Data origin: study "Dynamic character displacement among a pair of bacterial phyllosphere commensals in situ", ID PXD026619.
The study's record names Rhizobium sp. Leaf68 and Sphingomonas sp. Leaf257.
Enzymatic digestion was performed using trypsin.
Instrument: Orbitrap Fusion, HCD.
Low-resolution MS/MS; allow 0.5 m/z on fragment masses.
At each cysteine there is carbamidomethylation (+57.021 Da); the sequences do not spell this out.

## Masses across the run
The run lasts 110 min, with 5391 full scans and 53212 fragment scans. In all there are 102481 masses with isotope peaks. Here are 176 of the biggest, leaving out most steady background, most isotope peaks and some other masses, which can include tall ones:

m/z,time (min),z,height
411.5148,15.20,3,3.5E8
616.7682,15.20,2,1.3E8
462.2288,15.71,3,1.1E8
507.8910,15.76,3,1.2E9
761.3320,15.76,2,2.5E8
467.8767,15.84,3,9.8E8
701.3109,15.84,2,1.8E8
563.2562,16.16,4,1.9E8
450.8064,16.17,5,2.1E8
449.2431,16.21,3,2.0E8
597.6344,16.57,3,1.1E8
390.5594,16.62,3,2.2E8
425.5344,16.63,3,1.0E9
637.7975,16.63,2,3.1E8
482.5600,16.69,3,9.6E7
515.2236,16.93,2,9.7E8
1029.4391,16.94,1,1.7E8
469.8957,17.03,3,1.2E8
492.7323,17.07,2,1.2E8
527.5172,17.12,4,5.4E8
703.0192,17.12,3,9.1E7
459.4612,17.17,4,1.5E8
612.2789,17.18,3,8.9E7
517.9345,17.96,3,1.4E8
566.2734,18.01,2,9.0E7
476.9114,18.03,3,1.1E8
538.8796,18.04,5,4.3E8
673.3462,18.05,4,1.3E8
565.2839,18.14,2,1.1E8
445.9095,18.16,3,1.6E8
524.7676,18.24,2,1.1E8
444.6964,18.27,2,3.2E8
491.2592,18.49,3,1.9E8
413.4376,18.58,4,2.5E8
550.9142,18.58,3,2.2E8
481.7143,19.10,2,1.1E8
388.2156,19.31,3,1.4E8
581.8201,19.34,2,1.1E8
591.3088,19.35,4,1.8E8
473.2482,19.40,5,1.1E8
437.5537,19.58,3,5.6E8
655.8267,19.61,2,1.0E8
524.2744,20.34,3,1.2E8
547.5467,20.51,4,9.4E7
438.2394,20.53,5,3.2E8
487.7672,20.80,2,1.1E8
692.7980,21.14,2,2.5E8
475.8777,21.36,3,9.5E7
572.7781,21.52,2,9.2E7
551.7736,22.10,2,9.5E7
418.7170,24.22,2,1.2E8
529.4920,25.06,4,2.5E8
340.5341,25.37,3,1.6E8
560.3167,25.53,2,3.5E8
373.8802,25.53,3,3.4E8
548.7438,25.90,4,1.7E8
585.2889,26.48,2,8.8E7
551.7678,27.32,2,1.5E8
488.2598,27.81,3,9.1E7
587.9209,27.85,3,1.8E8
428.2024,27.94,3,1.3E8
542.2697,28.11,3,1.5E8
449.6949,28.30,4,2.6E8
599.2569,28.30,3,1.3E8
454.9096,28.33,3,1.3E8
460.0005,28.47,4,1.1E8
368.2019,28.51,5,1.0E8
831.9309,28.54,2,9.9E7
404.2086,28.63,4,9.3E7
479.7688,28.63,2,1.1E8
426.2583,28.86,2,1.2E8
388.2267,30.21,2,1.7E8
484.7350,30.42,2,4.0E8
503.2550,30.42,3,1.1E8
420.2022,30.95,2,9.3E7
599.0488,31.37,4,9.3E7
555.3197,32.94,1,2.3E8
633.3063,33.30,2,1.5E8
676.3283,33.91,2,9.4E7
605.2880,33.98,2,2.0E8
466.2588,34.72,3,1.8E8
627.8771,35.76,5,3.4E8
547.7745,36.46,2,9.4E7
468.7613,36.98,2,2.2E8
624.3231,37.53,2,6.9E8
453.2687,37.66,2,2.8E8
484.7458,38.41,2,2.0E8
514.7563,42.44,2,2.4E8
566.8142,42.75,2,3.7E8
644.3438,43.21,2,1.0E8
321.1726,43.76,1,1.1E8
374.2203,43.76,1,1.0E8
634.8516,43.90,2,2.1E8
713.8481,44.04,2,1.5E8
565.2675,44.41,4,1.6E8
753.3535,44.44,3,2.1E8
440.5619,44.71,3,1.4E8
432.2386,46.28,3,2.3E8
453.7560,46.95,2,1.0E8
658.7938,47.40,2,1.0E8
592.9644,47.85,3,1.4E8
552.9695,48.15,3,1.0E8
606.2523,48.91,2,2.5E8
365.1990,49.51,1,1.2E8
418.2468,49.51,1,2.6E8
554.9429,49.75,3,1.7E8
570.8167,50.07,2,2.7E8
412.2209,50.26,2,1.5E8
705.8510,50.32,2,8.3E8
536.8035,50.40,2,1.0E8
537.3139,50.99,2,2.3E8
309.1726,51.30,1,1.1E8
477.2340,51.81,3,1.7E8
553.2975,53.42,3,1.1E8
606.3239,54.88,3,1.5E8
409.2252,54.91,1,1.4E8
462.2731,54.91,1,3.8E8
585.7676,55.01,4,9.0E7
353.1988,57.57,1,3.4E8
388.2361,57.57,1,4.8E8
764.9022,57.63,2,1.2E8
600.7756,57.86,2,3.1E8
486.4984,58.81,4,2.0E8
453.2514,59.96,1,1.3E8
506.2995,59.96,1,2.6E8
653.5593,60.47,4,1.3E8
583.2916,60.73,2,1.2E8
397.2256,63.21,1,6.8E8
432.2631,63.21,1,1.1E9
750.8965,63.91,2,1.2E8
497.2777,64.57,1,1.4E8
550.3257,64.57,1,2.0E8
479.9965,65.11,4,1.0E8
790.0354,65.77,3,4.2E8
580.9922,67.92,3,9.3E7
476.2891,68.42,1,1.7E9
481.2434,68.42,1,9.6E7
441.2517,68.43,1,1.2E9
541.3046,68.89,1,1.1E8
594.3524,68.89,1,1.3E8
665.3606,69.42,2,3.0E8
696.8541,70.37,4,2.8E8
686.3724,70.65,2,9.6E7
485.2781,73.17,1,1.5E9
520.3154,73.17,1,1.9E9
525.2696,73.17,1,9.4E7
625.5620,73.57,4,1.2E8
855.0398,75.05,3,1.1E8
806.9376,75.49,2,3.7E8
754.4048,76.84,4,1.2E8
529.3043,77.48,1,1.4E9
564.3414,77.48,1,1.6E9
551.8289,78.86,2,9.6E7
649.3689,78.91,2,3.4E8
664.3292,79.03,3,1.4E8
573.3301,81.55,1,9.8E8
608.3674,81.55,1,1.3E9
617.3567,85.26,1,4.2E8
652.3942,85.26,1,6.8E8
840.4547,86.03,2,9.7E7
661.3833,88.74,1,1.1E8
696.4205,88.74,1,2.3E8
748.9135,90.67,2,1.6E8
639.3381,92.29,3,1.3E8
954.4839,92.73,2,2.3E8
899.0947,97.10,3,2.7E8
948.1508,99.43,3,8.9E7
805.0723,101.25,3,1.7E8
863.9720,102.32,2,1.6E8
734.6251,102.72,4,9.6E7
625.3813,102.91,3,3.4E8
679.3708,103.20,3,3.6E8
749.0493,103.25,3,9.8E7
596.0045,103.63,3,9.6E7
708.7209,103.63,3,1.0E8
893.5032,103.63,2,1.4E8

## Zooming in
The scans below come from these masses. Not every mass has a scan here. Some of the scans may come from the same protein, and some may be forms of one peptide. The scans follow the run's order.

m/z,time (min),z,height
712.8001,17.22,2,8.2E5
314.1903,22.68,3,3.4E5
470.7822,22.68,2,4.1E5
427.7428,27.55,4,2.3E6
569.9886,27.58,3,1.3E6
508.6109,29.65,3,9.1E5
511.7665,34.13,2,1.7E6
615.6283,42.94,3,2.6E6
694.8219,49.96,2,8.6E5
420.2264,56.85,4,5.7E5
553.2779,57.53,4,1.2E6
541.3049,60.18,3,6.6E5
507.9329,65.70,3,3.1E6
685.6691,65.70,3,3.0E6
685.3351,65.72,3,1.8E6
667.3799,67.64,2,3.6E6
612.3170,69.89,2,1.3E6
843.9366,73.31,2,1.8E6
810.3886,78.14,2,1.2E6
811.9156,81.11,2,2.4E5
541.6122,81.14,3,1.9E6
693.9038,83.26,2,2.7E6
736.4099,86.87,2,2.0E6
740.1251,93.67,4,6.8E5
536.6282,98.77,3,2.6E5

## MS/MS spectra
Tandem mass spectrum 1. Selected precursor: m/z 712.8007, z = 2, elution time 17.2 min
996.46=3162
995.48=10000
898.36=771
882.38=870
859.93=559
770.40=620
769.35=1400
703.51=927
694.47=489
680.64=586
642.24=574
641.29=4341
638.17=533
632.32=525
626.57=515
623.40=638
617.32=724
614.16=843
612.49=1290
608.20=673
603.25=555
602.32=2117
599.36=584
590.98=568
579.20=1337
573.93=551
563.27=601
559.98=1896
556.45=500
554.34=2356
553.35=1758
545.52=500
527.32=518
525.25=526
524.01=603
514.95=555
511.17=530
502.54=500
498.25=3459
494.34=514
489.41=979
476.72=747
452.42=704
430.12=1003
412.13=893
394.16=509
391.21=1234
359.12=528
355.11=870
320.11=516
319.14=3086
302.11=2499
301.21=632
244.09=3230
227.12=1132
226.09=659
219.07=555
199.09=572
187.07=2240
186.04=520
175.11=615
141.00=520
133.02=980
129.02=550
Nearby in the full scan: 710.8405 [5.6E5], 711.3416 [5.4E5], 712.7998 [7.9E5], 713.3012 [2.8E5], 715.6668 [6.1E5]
Best match: ADDQPEQSYSER (99%)
Interpreted peaks: y8 at 995.48 | y5 at 641.29 | y8++ at 498.25 | y8 M+1 at 996.46 | b3 at 302.11 | y4 at 554.34 | b2 at 187.07 | y9-H2O++ at 553.35 | y6 at 769.35 | y3 at 391.21 | b4 at 430.12 | y8-H2O++ at 489.41 | b4-H2O at 412.13 | y7 at 898.36 | y6 M+1 at 770.40 | y1 at 175.11 | y5 M+1 at 642.24 | b6-H2O at 638.17 | b5 at 527.32

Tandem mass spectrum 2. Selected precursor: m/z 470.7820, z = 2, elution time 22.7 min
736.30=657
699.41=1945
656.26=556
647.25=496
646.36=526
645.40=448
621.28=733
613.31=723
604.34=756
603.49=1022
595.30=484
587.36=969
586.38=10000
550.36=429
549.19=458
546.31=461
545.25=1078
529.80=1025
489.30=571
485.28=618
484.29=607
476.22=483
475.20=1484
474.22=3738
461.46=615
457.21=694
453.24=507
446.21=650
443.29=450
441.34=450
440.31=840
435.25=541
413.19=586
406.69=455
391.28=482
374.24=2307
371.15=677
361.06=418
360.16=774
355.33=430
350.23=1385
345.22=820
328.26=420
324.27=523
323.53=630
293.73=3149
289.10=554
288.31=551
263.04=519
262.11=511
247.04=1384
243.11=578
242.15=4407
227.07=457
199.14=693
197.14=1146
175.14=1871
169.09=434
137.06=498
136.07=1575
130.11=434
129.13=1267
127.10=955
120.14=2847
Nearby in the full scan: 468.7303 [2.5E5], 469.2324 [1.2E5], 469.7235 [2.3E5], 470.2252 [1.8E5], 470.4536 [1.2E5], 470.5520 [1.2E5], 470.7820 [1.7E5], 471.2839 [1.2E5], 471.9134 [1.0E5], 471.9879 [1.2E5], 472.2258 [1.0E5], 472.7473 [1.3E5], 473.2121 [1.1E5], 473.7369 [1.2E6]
Best match: GAILPDKAR (99%)
Interpreted peaks: y5 at 586.38 | b3 at 242.15 | y5++ at 293.73 | y3 at 374.24 | y6 at 699.41 | y1 at 175.14 | y6++ at 350.23 | b2 at 129.13 | y5 M+1 at 587.36 | y4 at 489.30 | b4 at 355.33

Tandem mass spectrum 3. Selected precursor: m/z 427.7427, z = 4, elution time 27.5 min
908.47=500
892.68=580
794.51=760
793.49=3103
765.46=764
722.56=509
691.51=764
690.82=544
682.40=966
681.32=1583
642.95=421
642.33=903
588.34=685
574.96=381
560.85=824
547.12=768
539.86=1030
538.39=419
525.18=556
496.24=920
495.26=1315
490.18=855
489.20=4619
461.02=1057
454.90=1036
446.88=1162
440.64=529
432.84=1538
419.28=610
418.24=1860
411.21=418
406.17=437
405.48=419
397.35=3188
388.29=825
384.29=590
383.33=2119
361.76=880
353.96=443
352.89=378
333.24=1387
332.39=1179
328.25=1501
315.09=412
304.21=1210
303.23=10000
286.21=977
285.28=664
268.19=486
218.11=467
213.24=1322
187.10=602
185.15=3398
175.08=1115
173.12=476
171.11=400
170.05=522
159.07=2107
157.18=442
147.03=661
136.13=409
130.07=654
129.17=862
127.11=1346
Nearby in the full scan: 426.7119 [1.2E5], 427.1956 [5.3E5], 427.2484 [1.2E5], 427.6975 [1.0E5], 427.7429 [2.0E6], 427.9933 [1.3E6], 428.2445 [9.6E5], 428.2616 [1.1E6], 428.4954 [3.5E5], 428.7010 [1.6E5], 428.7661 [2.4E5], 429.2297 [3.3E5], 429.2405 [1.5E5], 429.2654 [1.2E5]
Best match: VLDPGKRPVSAVADQR (99%)
Interpreted peaks: y2 at 303.23 | y4 at 489.20 | a2 at 185.15 | y3 at 418.24 | b3 at 328.25 | b2 at 213.24 | y1 at 175.08 | y13+++ at 461.02 | y2-NH3 at 286.21 | y6-NH3 or y12++ at 642.33 | y4 M+1 at 490.18 | b11++ at 560.85 | y5 at 588.34 | y2-H2O at 285.28 | y3 M+1 at 419.28 | y1-H2O at 157.18

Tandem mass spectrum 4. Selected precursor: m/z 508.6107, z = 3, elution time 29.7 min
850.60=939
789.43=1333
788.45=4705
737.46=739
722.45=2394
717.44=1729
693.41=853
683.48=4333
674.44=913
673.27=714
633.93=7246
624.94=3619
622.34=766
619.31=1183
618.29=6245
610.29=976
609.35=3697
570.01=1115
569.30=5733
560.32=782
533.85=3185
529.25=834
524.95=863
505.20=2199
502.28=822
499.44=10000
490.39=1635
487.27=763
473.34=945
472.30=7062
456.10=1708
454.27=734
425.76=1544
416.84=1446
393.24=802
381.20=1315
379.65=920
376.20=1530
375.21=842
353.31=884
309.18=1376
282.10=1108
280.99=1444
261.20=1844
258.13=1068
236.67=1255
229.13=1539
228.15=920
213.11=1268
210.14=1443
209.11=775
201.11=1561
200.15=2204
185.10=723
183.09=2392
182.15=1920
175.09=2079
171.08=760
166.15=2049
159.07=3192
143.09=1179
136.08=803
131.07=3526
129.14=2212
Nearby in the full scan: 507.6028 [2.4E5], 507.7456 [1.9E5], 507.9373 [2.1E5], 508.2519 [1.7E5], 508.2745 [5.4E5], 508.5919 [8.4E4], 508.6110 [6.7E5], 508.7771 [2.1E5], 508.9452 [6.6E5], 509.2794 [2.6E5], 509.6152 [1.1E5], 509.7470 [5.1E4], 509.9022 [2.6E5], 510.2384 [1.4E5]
Best match: SAVEASEKLHPLSR (99%)
Interpreted peaks: y11++ at 633.93 | y4 at 472.30 | y10++ at 569.30 | y12++ at 683.48 | y5 at 609.35 | a2 at 131.07 | b2 at 159.07 | y9++ at 533.85 | y6 at 722.45 | y1 at 175.09 | y8++ at 490.39 | y7++ at 425.76 | y4++ at 236.67 | b3 at 258.13 | y5 M+1 at 610.29 | y4 M+1 at 473.34 | y7 at 850.60 | b7 or y12-H2O++ at 674.44 | y3 at 375.21 | y10-H2O++ at 560.32 | y4-H2O at 454.27

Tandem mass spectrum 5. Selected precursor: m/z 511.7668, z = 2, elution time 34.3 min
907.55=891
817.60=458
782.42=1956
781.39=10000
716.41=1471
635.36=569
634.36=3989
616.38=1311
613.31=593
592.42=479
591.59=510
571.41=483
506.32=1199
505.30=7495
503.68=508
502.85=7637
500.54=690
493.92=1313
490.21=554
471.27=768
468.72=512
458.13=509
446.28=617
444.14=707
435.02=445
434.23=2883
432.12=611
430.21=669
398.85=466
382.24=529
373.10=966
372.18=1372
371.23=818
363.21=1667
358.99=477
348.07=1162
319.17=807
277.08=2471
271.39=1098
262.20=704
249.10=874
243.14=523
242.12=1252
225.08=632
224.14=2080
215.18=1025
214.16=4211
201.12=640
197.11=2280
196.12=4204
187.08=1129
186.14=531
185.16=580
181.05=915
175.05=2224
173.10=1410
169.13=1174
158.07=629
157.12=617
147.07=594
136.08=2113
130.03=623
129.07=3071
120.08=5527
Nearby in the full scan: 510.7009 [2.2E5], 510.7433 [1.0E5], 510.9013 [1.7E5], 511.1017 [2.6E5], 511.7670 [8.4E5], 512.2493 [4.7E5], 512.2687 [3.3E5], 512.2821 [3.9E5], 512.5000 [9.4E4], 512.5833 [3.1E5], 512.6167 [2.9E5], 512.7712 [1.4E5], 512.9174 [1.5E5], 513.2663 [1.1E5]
Best match: QIFEAATSR (99%)
Interpreted peaks: y7 at 781.39 | prec-H2O++ at 502.85 | y5 at 505.30 | Imm-F at 120.08 | a2 at 214.16 | y6 at 634.36 | y4 at 434.23 | y1 at 175.05 | b2-H2O at 224.14 | y7 M+1 at 782.42 | y3 at 363.21 | b3-NH3 at 372.18 | y6-H2O at 616.38 | b2 at 242.12 | y5 M+1 at 506.32 | b3-H2O at 371.23 | y2 at 262.20 | y1-NH3 at 158.07 | y1-H2O at 157.12 | y6 M+1 at 635.36 | b5-H2O at 571.41

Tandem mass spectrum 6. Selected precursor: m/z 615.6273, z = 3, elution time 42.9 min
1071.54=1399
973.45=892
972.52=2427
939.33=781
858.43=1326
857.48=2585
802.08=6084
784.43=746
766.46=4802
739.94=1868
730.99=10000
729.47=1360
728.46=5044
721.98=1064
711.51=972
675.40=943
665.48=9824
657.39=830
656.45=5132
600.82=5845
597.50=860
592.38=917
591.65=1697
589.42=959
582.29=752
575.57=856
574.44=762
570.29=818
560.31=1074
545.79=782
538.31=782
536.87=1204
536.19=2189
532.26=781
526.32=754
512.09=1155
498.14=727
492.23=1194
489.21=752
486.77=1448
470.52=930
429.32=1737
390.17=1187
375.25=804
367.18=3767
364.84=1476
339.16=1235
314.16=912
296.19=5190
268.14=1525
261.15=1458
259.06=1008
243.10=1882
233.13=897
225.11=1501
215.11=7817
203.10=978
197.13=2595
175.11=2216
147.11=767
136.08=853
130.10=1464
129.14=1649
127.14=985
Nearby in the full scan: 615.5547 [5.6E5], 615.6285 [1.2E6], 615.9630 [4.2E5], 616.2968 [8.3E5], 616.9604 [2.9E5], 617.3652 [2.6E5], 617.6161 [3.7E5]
Best match: ELAAMEEVDEPRAQEK (99%)
Interpreted peaks: y12++ at 730.99 | y11++ at 665.48 | a2 at 215.11 | y14++ at 802.08 | y10++ at 600.82 | b3-H2O at 296.19 | y11-H2O++ at 656.45 | y6 at 728.46 | y13++ at 766.46 | b4-H2O at 367.18 | y7 at 857.48 | y8 at 972.52 | y9++ at 536.19 | b2 at 243.10 | y7++ at 429.32 | y1-H2O at 129.14 | b2-H2O at 225.11 | y6++ at 364.84 | y8++ at 486.77 | y9 at 1071.54 | y6 M+1 at 729.47 | y6-NH3 at 711.51 | b3 at 314.16 | y8 M+1 at 973.45 | y1 at 147.11 | b5-H2O at 498.14

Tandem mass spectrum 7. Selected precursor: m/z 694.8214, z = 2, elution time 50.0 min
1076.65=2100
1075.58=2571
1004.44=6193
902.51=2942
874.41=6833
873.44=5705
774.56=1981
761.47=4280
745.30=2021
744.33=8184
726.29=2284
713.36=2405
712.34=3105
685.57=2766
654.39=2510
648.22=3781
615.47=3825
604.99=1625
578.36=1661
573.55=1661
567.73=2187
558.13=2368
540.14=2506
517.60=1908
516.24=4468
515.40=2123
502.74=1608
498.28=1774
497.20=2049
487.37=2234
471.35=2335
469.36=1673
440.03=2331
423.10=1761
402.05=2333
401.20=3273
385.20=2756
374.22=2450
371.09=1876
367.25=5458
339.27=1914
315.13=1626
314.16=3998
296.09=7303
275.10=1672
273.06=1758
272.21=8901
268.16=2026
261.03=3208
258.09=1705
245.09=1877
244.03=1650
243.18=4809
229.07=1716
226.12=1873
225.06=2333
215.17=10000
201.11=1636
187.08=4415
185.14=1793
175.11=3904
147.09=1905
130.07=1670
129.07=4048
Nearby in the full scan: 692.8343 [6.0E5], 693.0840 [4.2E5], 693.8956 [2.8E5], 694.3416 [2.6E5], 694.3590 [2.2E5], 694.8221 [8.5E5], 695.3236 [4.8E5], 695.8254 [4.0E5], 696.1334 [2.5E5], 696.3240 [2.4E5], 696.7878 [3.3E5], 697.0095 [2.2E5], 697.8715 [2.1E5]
Compared with scan 6, this peptide measures about 456.23 Da lighter. Recurring here: that scan's b2 and b3. Shifted by that mass, divided by the ion's charge: scan 6's y6 to 272.21 (y2 here), y7 to 401.20 (y3 here), y9 to 615.47 (y5 here), y12++ to 502.74 (y8++ here).
Best match: ELAAMEEVDEPR (99%)
Interpreted peaks: a2 at 215.17 | y2 at 272.21 | y6 at 744.33 | b3-H2O at 296.09 | y8 at 1004.44 | y7 at 873.44 | b4-H2O at 367.25 | b2 at 243.18 | y4 or b5 at 516.24 | b3 at 314.16 | y1 at 175.11 | y5 at 615.47 | y3 at 401.20 | b4 at 385.20 | y9 at 1075.58 | b2-H2O at 225.06 | y9 M+1 at 1076.65 | y6 M+1 at 745.30 | y8++ at 502.74

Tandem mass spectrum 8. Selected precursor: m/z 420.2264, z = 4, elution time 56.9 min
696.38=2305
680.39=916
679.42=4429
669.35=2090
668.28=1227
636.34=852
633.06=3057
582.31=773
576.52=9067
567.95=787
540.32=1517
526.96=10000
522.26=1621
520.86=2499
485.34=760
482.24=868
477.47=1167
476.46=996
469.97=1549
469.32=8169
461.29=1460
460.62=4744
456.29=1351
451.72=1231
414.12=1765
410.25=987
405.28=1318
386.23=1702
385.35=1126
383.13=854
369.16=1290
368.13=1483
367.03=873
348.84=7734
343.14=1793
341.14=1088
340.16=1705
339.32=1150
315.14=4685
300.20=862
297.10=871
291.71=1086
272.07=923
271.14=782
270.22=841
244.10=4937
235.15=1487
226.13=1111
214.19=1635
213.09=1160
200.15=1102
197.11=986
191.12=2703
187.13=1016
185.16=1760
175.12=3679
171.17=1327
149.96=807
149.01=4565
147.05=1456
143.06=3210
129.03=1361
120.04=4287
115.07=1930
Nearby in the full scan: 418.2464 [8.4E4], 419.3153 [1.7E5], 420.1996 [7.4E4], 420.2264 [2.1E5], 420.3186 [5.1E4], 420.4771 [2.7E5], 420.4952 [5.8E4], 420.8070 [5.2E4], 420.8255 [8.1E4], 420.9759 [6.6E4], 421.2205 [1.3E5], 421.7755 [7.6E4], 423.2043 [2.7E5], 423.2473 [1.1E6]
Best match: AAGDVLVDQIPHMRR (98%)
Interpreted peaks: y8++ at 526.96 | y9++ at 576.52 | y7++ at 469.32 | y5++ at 348.84 | b4 at 315.14 | y1 at 175.12 | b2 at 143.06 | y10++ at 633.06 | y5 at 696.38 | a2 at 115.07 | b5 at 414.12 | a5 at 386.23 | b11++ at 540.32 | b3 at 200.15 | b4-H2O at 297.10 | y4-NH3 at 582.31

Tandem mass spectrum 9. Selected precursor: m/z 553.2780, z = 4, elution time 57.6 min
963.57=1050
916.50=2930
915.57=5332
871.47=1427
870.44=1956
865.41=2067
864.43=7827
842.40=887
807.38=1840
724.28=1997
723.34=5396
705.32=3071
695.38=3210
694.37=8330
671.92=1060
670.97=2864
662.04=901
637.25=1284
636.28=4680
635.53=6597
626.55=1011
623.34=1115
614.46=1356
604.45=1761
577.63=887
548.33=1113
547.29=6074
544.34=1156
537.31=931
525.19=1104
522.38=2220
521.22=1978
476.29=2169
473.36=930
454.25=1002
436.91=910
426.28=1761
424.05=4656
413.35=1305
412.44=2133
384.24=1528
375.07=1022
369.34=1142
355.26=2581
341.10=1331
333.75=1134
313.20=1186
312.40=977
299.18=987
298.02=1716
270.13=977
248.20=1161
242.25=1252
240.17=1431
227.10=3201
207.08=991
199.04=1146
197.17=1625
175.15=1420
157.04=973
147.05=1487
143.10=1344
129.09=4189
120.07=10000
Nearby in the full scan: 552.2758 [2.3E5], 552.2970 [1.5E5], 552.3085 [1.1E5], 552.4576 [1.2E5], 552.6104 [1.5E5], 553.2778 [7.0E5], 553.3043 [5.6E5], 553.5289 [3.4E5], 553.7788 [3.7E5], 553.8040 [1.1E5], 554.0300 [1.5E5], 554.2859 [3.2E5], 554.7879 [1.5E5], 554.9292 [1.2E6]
Best match: RCGFDSFAPEKPVDAATLTK (98%)
Interpreted peaks: Imm-F at 120.07 | y12++ at 635.53 | b6 at 723.34 | y9 at 915.57 | b5 at 636.28 | y12+++ at 424.05 | a1 or y1-H2O at 129.09 | b6-H2O at 705.32 | y9 M+1 at 916.50 | y13++ at 670.97 | y10++ at 522.38 | b6 M+1 at 724.28 | b4 at 521.22 | b7 at 870.44 | y6 at 604.45 | y1 at 147.05 | b5 M+1 at 637.25 | y2 at 248.20 | a7 at 842.40

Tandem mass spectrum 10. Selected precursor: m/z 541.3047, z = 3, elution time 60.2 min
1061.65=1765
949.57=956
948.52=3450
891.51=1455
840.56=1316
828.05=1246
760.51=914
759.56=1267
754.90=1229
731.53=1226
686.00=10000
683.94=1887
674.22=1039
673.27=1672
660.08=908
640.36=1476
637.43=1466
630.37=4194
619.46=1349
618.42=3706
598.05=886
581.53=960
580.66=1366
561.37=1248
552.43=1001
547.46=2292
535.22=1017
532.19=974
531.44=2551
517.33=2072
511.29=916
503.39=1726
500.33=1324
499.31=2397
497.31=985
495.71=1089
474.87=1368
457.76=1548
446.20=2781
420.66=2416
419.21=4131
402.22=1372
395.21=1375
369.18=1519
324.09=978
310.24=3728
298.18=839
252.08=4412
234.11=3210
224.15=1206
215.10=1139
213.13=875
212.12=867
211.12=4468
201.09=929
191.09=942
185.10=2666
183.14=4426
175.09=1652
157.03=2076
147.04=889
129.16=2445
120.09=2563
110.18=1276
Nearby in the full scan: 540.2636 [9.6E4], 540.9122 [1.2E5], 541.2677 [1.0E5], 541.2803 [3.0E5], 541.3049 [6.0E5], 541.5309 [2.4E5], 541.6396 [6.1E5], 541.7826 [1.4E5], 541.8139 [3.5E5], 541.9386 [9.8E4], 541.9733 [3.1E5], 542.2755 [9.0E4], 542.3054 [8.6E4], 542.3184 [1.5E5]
Best match: GGHPLVIGCIAKPFR (99%)
Interpreted peaks: y12++ at 686.00 | b3 at 252.08 | y3 at 419.21 | y5 at 618.42 | y8 at 948.52 | b3-H2O at 234.11 | b9++ or y7++ at 446.20 | Imm-F at 120.09 | y9++ at 531.44 | y4 at 547.46 | y9 at 1061.65 | y1 at 175.09 | y11++ at 637.43 | y7 or b9 at 891.51 | y3-NH3 or b12+++ at 402.22 | y8++ at 474.87 | y5 M+1 at 619.46 | Imm-H at 110.18 | b6 at 561.37 | y13++ at 754.90 | y6 or b8 at 731.53 | a3 at 224.15 | y8 M+1 at 949.57

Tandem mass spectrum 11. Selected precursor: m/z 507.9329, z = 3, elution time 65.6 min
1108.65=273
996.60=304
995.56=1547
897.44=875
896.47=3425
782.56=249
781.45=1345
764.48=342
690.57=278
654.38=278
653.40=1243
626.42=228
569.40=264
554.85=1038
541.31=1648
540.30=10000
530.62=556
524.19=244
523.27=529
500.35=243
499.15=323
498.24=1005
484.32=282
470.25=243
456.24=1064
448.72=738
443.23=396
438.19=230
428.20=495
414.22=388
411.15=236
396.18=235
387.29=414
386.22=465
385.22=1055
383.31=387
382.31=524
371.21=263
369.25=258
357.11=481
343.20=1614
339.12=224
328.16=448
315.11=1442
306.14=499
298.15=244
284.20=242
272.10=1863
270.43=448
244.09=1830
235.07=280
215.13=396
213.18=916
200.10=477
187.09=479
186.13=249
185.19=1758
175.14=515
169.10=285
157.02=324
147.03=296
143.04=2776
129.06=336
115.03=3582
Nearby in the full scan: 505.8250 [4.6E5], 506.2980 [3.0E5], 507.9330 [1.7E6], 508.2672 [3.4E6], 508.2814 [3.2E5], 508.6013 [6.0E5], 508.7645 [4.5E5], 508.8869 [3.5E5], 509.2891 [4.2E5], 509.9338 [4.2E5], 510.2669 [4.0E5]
Compared with scan 8, this peptide measures about 156.10 Da lighter. Recurring here: scan 8's b2, b3, b4, b5 and y1. Moved by the same mass, divided by the ion's charge: scan 8's y5 to 540.30 (y4 here), y8++ to 448.72 (y7++ here), y9++ to 498.24 (y8++ here), y10++ to 554.85 (y9++ here).
Best match: AAGDVLVDQIPHMR (99%)
Interpreted peaks: y4 at 540.30 | a2 at 115.03 | y7 at 896.47 | b2 at 143.04 | y4 M+1 at 541.31 | y8 at 995.56 | b4 at 315.11 | y6 at 781.45 | y5 at 653.40 | y9++ at 554.85 | y8++ at 498.24 | y7 M+1 at 897.44 | y7++ at 448.72 | y4-NH3 at 523.27 | y1 at 175.14 | y2 at 306.14 | b3 at 200.10 | y3 at 443.23 | b5 at 414.22 | y8 M+1 at 996.60 | y5 M+1 at 654.38 | y12++ at 690.57 | y9 at 1108.65 | b8++ at 371.21 | y6 M+1 at 782.56 | y4-NH3 M+1 at 524.19 | b5-H2O at 396.18 | b7 at 626.42

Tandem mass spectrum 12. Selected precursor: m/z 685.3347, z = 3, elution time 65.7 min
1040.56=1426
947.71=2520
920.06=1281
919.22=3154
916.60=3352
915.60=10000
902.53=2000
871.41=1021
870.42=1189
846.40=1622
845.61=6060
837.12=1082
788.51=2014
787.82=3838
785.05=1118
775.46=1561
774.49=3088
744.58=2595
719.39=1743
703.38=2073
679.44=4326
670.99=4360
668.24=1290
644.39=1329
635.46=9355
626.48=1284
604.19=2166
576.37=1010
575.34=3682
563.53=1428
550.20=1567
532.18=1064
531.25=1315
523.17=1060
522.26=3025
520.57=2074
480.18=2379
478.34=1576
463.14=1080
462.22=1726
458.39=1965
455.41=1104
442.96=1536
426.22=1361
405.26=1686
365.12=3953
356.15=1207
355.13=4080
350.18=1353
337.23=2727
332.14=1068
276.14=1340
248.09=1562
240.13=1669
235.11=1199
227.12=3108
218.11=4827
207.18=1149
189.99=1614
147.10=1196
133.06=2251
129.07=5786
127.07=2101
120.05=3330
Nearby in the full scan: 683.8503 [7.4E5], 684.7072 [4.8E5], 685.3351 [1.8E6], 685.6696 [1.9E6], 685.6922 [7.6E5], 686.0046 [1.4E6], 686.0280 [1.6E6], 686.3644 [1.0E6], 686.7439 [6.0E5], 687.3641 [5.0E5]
Against scan 9, this peptide measures about 156.10 Da lighter. Shared peaks include that scan's y1, y2, y9, y10++, y12++ and y13++. Shifted by that mass: scan 9's b4 to 365.12 (b3 here), b5 to 480.18 (b4 here).
Best match: CGFDSFAPEKPVDAATLTK (99%)
Interpreted peaks: y9 at 915.60 | y12++ at 635.46 | y16++ at 845.61 | y1-H2O at 129.07 | b2 at 218.11 | y13++ at 670.99 | prec-H2O+++ at 679.44 | b3 at 365.12 | y15++ or b15-H2O++ at 787.82 | y9 M+1 at 916.60 | Imm-F at 120.05 | y17++ at 919.22 | y10++ at 522.26 | a3 at 337.23 | y14++ at 744.58 | y18++ at 947.71 | b4 at 480.18 | a1 at 133.06 | y9++ at 458.39 | y7 at 719.39 | y4 at 462.22 | a2 at 189.99 | y2 at 248.09 | b12++ at 668.24 | y1 at 147.10

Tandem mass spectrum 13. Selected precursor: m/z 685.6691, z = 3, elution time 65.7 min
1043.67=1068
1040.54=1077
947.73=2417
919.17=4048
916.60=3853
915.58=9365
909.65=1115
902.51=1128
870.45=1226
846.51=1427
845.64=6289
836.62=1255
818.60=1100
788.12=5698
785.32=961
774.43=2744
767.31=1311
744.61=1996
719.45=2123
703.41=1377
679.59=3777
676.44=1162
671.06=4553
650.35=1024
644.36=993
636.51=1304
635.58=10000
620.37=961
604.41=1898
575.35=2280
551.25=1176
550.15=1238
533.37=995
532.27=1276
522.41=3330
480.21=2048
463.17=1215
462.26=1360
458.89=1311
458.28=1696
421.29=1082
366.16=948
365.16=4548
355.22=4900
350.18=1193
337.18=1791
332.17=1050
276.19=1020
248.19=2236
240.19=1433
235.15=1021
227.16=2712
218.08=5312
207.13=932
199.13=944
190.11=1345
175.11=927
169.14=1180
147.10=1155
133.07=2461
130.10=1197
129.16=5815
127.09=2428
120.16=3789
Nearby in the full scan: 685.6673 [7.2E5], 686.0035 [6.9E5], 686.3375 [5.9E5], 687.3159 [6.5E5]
Best match: CGFDSFAPEKPVDAATLTK at M+1 (99%)
Interpreted peaks: y12++ at 635.58 | y9 at 915.58 | y16++ at 845.64 | y1-H2O at 129.16 | y15++ at 788.12 | b2 at 218.08 | y13++ at 671.06 | b3 at 365.16 | y17++ at 919.17 | y9 M+1 at 916.60 | Imm-F at 120.16 | prec-H2O+++ at 679.59 | y10++ at 522.41 | a1 at 133.07 | y18++ at 947.73 | y2 at 248.19 | y7 at 719.45 | b4 at 480.21 | y14++ at 744.61 | y6 at 604.41 | a3 at 337.18 | y9++ at 458.28 | y4 at 462.26 | a2 at 190.11 | b7-H2O at 767.31 | y1 at 147.10 | y8 at 818.60 | y10 at 1043.67 | y5 at 533.37 | b7 at 785.32 | b3 M+1 at 366.16

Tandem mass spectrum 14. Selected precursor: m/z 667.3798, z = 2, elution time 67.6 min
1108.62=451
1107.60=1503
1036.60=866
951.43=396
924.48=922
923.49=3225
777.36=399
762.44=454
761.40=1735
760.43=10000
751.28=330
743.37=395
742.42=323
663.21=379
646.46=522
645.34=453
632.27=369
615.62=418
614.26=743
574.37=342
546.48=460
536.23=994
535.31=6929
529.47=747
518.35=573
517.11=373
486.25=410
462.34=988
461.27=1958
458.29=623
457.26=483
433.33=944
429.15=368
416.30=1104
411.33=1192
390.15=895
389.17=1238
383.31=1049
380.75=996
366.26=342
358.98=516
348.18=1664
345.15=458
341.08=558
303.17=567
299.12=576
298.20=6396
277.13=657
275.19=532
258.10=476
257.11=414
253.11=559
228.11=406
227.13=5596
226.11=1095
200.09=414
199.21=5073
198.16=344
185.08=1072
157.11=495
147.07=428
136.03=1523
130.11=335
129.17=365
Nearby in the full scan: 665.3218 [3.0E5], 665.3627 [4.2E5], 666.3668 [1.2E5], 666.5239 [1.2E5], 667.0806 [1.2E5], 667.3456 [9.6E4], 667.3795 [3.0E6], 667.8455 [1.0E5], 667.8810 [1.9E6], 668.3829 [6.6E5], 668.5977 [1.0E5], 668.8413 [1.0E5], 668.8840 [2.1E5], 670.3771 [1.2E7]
Best match: LLALYPQPYQK (99%)
Interpreted peaks: y6 at 760.43 | y4 at 535.31 | b3 at 298.20 | b2 at 227.13 | a2 at 199.21 | y7 at 923.49 | y6 M+1 at 761.40 | Imm-Y at 136.03 | y9 at 1107.60 | b4 at 411.33 | a4 at 383.31 | y6++ at 380.75 | y4 M+1 at 536.23 | y7 M+1 at 924.48 | y8 at 1036.60 | y4-NH3 at 518.35 | y2 at 275.19 | y2-NH3 at 258.10 | y5-H2O at 645.34 | y9 M+1 at 1108.62 | y1 at 147.07 | y2-H2O at 257.11 | y6-NH3 at 743.37 | y1-H2O at 129.17 | b5 at 574.37 | y6-H2O at 742.42

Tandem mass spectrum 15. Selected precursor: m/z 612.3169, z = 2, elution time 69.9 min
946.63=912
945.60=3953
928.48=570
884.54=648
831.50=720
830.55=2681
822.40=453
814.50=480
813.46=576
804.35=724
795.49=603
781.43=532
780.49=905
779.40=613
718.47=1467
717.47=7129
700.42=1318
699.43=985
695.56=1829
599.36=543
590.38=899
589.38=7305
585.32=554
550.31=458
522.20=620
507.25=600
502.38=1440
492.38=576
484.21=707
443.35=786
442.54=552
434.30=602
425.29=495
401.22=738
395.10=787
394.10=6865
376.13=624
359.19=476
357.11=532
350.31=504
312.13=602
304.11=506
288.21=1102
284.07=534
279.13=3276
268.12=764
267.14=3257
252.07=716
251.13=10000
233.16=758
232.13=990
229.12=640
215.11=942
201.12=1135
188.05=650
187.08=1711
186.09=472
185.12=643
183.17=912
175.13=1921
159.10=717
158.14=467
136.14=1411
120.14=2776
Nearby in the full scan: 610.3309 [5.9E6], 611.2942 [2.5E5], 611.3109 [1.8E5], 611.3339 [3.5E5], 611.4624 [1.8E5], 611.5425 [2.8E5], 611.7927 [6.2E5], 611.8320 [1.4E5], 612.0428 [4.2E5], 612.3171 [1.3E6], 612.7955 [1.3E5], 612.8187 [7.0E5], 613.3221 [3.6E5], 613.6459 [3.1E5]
Best match: DYDLQSTLLR (99%)
Interpreted peaks: a2 at 251.13 | y5 at 589.38 | y6 at 717.47 | b3 at 394.10 | y8 at 945.60 | b2 at 279.13 | y7 at 830.55 | y1 at 175.13 | y6 M+1 at 718.47 | y4 at 502.38 | Imm-Y at 136.14 | y6-NH3 at 700.42 | y2 at 288.21 | y6-H2O at 699.43 | y8 M+1 at 946.63 | y5 M+1 at 590.38 | b3 M+1 at 395.10 | y3 at 401.22 | y7 M+1 at 831.50 | b3-H2O at 376.13 | b4 at 507.25 | y7-NH3 at 813.46 | y8-NH3 at 928.48 | y1-NH3 at 158.14

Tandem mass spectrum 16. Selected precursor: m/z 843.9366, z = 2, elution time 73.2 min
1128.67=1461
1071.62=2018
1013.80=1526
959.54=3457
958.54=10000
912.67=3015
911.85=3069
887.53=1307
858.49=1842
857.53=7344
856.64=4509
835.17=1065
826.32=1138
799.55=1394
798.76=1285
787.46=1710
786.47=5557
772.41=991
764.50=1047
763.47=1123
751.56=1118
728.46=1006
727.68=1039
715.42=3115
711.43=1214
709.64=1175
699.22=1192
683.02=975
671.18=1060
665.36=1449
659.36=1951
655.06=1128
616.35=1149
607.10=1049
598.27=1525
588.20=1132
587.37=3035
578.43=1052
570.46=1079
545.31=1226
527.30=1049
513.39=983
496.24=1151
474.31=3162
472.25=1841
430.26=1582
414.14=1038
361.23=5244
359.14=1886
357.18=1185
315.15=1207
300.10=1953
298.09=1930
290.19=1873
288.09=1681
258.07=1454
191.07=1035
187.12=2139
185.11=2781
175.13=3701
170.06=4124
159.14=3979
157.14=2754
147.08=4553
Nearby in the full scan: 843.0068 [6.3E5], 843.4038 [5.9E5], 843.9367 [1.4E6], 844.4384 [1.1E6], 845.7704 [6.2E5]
Best match: LADGDSGLTAAQLLADR (99%)
Interpreted peaks: y9 at 958.54 | y8 at 857.53 | y7 at 786.47 | y3 at 361.23 | y1 at 175.13 | y9 M+1 at 959.54 | y4 at 474.31 | y6 at 715.42 | y5 at 587.37 | b2 at 185.11 | a2 or y1-H2O at 157.14 | y10 at 1071.62 | b3 at 300.10 | y2 at 290.19 | y8 M+1 at 858.49 | b5 at 472.25 | b7-H2O at 598.27 | y11 at 1128.67 | b8-H2O at 711.43 | b4 at 357.18 | b7 at 616.35 | y5 M+1 at 588.20 | prec-H2O++ at 835.17

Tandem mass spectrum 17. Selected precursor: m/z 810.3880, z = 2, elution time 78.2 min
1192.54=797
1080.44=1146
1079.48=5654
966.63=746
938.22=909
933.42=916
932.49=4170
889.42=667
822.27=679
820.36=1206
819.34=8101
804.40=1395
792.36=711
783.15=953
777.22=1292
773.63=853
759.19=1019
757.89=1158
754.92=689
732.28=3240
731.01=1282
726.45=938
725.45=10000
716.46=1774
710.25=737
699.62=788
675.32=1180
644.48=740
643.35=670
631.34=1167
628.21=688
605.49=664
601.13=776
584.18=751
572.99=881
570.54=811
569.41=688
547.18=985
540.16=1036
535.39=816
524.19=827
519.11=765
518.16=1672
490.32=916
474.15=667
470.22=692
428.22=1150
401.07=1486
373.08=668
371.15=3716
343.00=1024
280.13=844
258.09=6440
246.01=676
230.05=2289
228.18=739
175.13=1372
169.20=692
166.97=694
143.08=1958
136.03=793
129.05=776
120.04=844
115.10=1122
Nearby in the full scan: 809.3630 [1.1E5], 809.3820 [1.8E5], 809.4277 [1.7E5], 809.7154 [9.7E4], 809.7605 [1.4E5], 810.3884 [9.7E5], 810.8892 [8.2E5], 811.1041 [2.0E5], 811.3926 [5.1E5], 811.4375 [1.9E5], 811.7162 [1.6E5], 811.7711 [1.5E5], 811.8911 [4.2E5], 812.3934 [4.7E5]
Best match: GIPCIFLSGNCPER (99%)
Interpreted peaks: y12++ at 725.45 | y7 at 819.34 | y9 at 1079.48 | y8 at 932.49 | y6 at 732.28 | a2 at 143.08 | y12-H2O++ at 716.46 | y3 at 401.07 | y1 at 175.13 | y7 M+1 at 820.36 | y5 at 675.32 | b4 at 428.22 | y9 M+1 at 1080.44 | y9++ at 540.16 | y8 M+1 at 933.42 | Imm-F at 120.04 | y10 at 1192.54

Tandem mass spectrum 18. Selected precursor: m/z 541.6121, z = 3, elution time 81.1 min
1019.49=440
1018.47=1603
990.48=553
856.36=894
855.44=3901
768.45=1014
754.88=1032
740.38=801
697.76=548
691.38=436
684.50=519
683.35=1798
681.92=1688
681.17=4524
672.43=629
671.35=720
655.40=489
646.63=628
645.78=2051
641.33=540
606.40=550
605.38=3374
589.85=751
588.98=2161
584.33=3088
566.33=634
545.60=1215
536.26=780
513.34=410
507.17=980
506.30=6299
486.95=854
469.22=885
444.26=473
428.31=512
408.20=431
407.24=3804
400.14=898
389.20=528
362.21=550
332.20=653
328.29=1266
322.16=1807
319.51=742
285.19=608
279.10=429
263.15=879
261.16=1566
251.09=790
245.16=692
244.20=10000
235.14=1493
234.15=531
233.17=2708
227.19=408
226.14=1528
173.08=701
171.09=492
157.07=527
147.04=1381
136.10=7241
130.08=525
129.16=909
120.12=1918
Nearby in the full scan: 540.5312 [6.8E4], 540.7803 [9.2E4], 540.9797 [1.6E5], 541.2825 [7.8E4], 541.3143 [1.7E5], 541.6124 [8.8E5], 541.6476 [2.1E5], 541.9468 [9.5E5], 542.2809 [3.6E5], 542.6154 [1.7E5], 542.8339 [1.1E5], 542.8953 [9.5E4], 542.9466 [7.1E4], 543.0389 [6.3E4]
Best match: ALHFDVGDYVVYPK (99%)
Interpreted peaks: y2 at 244.20 | Imm-Y at 136.10 | y4 at 506.30 | b8 at 855.44 | y3 at 407.24 | y5 at 605.38 | b5 at 584.33 | Imm-F at 120.12 | b3 at 322.16 | b6 at 683.35 | b9 at 1018.47 | y2-H2O at 226.14 | b4++ at 235.14 | y1 at 147.04 | y6 at 768.45 | y4 M+1 at 507.17 | y1-H2O at 129.16 | b8 M+1 at 856.36 | b4 at 469.22 | b7 at 740.38 | b5-H2O at 566.33 | y5 M+1 at 606.40 | y3-H2O at 389.20 | a2 at 157.07 | b6 M+1 at 684.50 | b8++ at 428.31 | a6 at 655.40 | b9 M+1 at 1019.49 | y3 M+1 at 408.20

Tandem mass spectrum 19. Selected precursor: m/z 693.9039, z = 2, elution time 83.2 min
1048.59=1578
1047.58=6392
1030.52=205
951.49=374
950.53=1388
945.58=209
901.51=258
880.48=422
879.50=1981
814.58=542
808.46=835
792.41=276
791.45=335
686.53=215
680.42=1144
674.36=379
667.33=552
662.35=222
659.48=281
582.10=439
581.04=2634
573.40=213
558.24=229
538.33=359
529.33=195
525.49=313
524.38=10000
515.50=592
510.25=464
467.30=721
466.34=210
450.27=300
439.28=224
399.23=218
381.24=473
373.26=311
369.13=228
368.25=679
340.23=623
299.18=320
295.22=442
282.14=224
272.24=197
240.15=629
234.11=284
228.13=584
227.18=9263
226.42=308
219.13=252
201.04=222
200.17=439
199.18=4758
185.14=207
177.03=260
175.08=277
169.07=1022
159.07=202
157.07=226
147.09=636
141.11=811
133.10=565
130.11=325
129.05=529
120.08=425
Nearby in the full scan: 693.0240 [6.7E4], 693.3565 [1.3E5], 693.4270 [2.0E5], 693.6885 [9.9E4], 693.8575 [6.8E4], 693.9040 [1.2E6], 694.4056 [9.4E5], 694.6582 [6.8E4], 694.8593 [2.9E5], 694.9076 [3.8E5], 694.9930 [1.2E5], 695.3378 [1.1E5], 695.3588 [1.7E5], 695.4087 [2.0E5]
Best match: no peptide assigned

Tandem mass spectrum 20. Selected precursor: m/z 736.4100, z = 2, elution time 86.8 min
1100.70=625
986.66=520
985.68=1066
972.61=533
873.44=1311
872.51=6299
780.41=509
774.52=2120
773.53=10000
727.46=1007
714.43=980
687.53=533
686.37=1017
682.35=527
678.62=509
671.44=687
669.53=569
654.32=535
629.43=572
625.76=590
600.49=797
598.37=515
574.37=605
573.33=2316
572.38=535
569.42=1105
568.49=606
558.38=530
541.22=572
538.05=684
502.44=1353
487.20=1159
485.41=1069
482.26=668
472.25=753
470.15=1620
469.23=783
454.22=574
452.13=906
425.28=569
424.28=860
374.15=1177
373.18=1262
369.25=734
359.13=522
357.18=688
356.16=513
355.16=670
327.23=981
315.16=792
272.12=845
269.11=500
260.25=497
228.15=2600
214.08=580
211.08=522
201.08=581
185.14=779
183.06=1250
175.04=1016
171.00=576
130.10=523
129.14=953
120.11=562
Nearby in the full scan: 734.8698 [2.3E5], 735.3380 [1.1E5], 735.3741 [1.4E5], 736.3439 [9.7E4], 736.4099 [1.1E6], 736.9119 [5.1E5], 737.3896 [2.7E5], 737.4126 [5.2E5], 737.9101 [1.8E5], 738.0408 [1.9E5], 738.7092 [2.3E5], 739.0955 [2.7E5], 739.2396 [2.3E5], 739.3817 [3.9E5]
Best match: INSGDLVSIAEVVR (99%)
Interpreted peaks: y7 at 773.53 | y8 at 872.51 | b2 at 228.15 | y5 at 573.33 | y7 M+1 at 774.52 | b5-NH3 at 470.15 | y4 at 502.44 | y8 M+1 at 873.44 | y3 at 373.18 | b5 at 487.20 | y4-NH3 at 485.41 | y9 at 985.68 | y6 at 686.37 | y1 at 175.04 | prec-H2O++ at 727.46 | b6 at 600.49 | b3 at 315.16 | b5-H2O at 469.23 | y10 at 1100.70 | y5 M+1 at 574.37 | y6-NH3 at 669.53 | a6 at 572.38 | y6 M+1 at 687.53 | b7-NH3 at 682.35 | b2-NH3 at 211.08 | y9 M+1 at 986.66

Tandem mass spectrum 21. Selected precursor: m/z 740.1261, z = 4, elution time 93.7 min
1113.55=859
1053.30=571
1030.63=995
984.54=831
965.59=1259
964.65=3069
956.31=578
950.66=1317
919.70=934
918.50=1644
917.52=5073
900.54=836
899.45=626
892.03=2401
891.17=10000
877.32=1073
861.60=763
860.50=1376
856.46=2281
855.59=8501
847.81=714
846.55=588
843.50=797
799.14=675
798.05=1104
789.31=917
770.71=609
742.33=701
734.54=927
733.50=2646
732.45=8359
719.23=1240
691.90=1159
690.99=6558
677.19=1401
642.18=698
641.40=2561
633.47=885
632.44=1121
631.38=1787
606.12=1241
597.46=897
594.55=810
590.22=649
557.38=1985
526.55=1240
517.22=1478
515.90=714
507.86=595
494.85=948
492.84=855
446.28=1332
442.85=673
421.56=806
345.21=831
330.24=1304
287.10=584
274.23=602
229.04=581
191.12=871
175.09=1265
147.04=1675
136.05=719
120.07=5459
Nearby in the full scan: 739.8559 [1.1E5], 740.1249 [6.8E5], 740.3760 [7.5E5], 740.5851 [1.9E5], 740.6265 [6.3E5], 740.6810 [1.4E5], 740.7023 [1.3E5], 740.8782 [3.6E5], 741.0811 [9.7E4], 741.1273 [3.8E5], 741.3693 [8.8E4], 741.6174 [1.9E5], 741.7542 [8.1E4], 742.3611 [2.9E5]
Best match: FRDDVVHDEPAVTLDAFLGQTNATAVR (99%)
Interpreted peaks: b16++ at 891.17 | b15++ at 855.59 | y7 at 732.45 | b12++ at 690.99 | Imm-F at 120.07 | y9 at 917.52 | b17++ at 964.65 | y7 M+1 at 733.50 | b11++ at 641.40 | b9++ at 557.38 | y6 at 631.38 | y9 M+1 at 918.50 | b4-NH3 or y5 at 517.22 | y8 at 860.50 | y4 at 446.28 | y1 at 175.09 | b14++ at 798.05 | y10 at 1030.63 | b13+++ at 494.85 | b8++ at 492.84 | y9-NH3 at 900.54 | y3 at 345.21 | b8 at 984.54 | b16+++ at 594.55 | y8-NH3 at 843.50 | y8 M+1 at 861.60 | y10++ at 515.90 | y9-H2O at 899.45 | y2 at 274.23 | b15-H2O++ at 846.55 | b2-NH3 at 287.10

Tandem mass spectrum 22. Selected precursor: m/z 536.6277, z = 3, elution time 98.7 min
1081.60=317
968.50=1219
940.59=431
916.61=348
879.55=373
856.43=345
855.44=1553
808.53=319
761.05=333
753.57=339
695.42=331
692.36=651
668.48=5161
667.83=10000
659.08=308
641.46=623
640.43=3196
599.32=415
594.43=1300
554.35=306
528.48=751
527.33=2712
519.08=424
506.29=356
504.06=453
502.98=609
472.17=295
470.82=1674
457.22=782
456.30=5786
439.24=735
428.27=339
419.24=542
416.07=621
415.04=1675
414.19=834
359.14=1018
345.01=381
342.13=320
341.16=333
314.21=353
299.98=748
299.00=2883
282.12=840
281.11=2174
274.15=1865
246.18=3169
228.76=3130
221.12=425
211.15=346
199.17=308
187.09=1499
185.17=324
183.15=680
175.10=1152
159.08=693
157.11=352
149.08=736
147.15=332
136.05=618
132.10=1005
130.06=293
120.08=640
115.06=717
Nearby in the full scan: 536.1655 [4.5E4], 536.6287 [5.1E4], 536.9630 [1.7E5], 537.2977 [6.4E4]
Best match: SWFDRYILAPLAR (99%)
Interpreted peaks: y11++ at 667.83 | y4 at 456.30 | y6 at 640.43 | y2 at 246.18 | y4++ at 228.76 | y5 at 527.33 | b2 at 274.15 | b6 at 855.44 | y10++ at 594.43 | b7 at 968.50 | y1 at 175.10 | y3 at 359.14 | y4 M+1 at 457.22 | y5 M+1 at 528.48 | y4-NH3 at 439.24 | Imm-W at 159.08 | b5 at 692.36 | Imm-F at 120.08 | y6 M+1 at 641.46 | Imm-Y at 136.05 | y1-H2O at 157.11 | y8 at 916.61 | b6 M+1 at 856.43 | y7 at 753.57 | b6++ at 428.27 | y12++ at 761.05 | b8 at 1081.60

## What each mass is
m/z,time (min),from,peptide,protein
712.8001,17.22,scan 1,ADDQPEQSYSER,CarD family transcriptional regulator (A0A147I1U9)
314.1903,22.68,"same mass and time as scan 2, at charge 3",GAILPDKAR,ppnK
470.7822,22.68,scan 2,GAILPDKAR,ppnK
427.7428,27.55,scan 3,VLDPGKRPVSAVADQR,ppnK
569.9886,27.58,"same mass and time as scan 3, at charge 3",VLDPGKRPVSAVADQR,ppnK
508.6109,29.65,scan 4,SAVEASEKLHPLSR,Uncharacterized protein (A0ABU5LPA9)
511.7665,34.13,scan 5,QIFEAATSR,CarD family transcriptional regulator (A0A147I1U9)
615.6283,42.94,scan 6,ELAAMEEVDEPRAQEK,CarD family transcriptional regulator (A0A147I1U9)
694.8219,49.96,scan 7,ELAAMEEVDEPR,CarD family transcriptional regulator (A0A147I1U9)
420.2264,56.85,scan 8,AAGDVLVDQIPHMRR,DUF934 domain-containing protein (A0A7Y7UQS5)
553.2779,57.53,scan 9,RCGFDSFAPEKPVDAATLTK,DUF934 domain-containing protein (A0A7Y7UQS5)
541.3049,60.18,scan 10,GGHPLVIGCIAKPFR,Response regulator (A0ABU5LNF0)
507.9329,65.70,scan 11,AAGDVLVDQIPHMR,DUF934 domain-containing protein (A0A7Y7UQS5)
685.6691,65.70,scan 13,CGFDSFAPEKPVDAATLTK at M+1,DUF934 domain-containing protein (A0A7Y7UQS5)
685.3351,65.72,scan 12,CGFDSFAPEKPVDAATLTK,DUF934 domain-containing protein (A0A7Y7UQS5)
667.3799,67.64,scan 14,LLALYPQPYQK,DUF934 domain-containing protein (A0A7Y7UQS5)
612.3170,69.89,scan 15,DYDLQSTLLR,Uncharacterized protein (A0ABU5LPA9)
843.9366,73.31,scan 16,LADGDSGLTAAQLLADR,Response regulator (A0ABU5LNF0)
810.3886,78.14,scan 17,GIPCIFLSGNCPER,Response regulator (A0ABU5LNF0)
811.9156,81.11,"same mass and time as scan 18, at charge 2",ALHFDVGDYVVYPK,CarD family transcriptional regulator (A0A147I1U9)
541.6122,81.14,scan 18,ALHFDVGDYVVYPK,CarD family transcriptional regulator (A0A147I1U9)
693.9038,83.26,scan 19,unknown,-
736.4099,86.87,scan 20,INSGDLVSIAEVVR,CarD family transcriptional regulator (A0A147I1U9)
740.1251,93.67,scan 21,FRDDVVHDEPAVTLDAFLGQTNATAVR,DUF934 domain-containing protein (A0A7Y7UQS5)
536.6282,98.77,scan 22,SWFDRYILAPLAR,Uncharacterized protein (A0ABU5LPA9)

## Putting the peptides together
- Scans 1, 5, 6, 7, 18 and 20: 6 peptides of CarD family transcriptional regulator (HKX05_11420, A0A147I1U9, Sphingomonas sanguinis). These scans cover residues 5-18, 101-114, 119-139 and 143-158 of its 177 residues.
- Scans 2 and 3: 2 peptides of NAD kinase (ppnK, A0A147J297, Sphingomonas sanguinis). These scans cover residues 192-200 and 205-220 of its 259 residues.
- Scans 4, 15 and 22: 3 peptides of Uncharacterized protein (N4G62_05960, A0ABU5LPA9, Sphingomonas sanguinis). These scans cover residues 76-89, 157-166 and 213-225 of its 394 residues.
- Scans 8, 9, 11, 12, 13, 14 and 21: 6 peptides of DUF934 domain-containing protein (HKX05_04120, A0A7Y7UQS5, Sphingomonas sanguinis). These scans cover residues 18-44 and 94-138 of its 152 residues.
- Scans 10, 16 and 17: 3 peptides of Response regulator (N4G62_05405, A0ABU5LNF0, Sphingomonas sanguinis). These scans cover residues 80-125 of its 159 residues.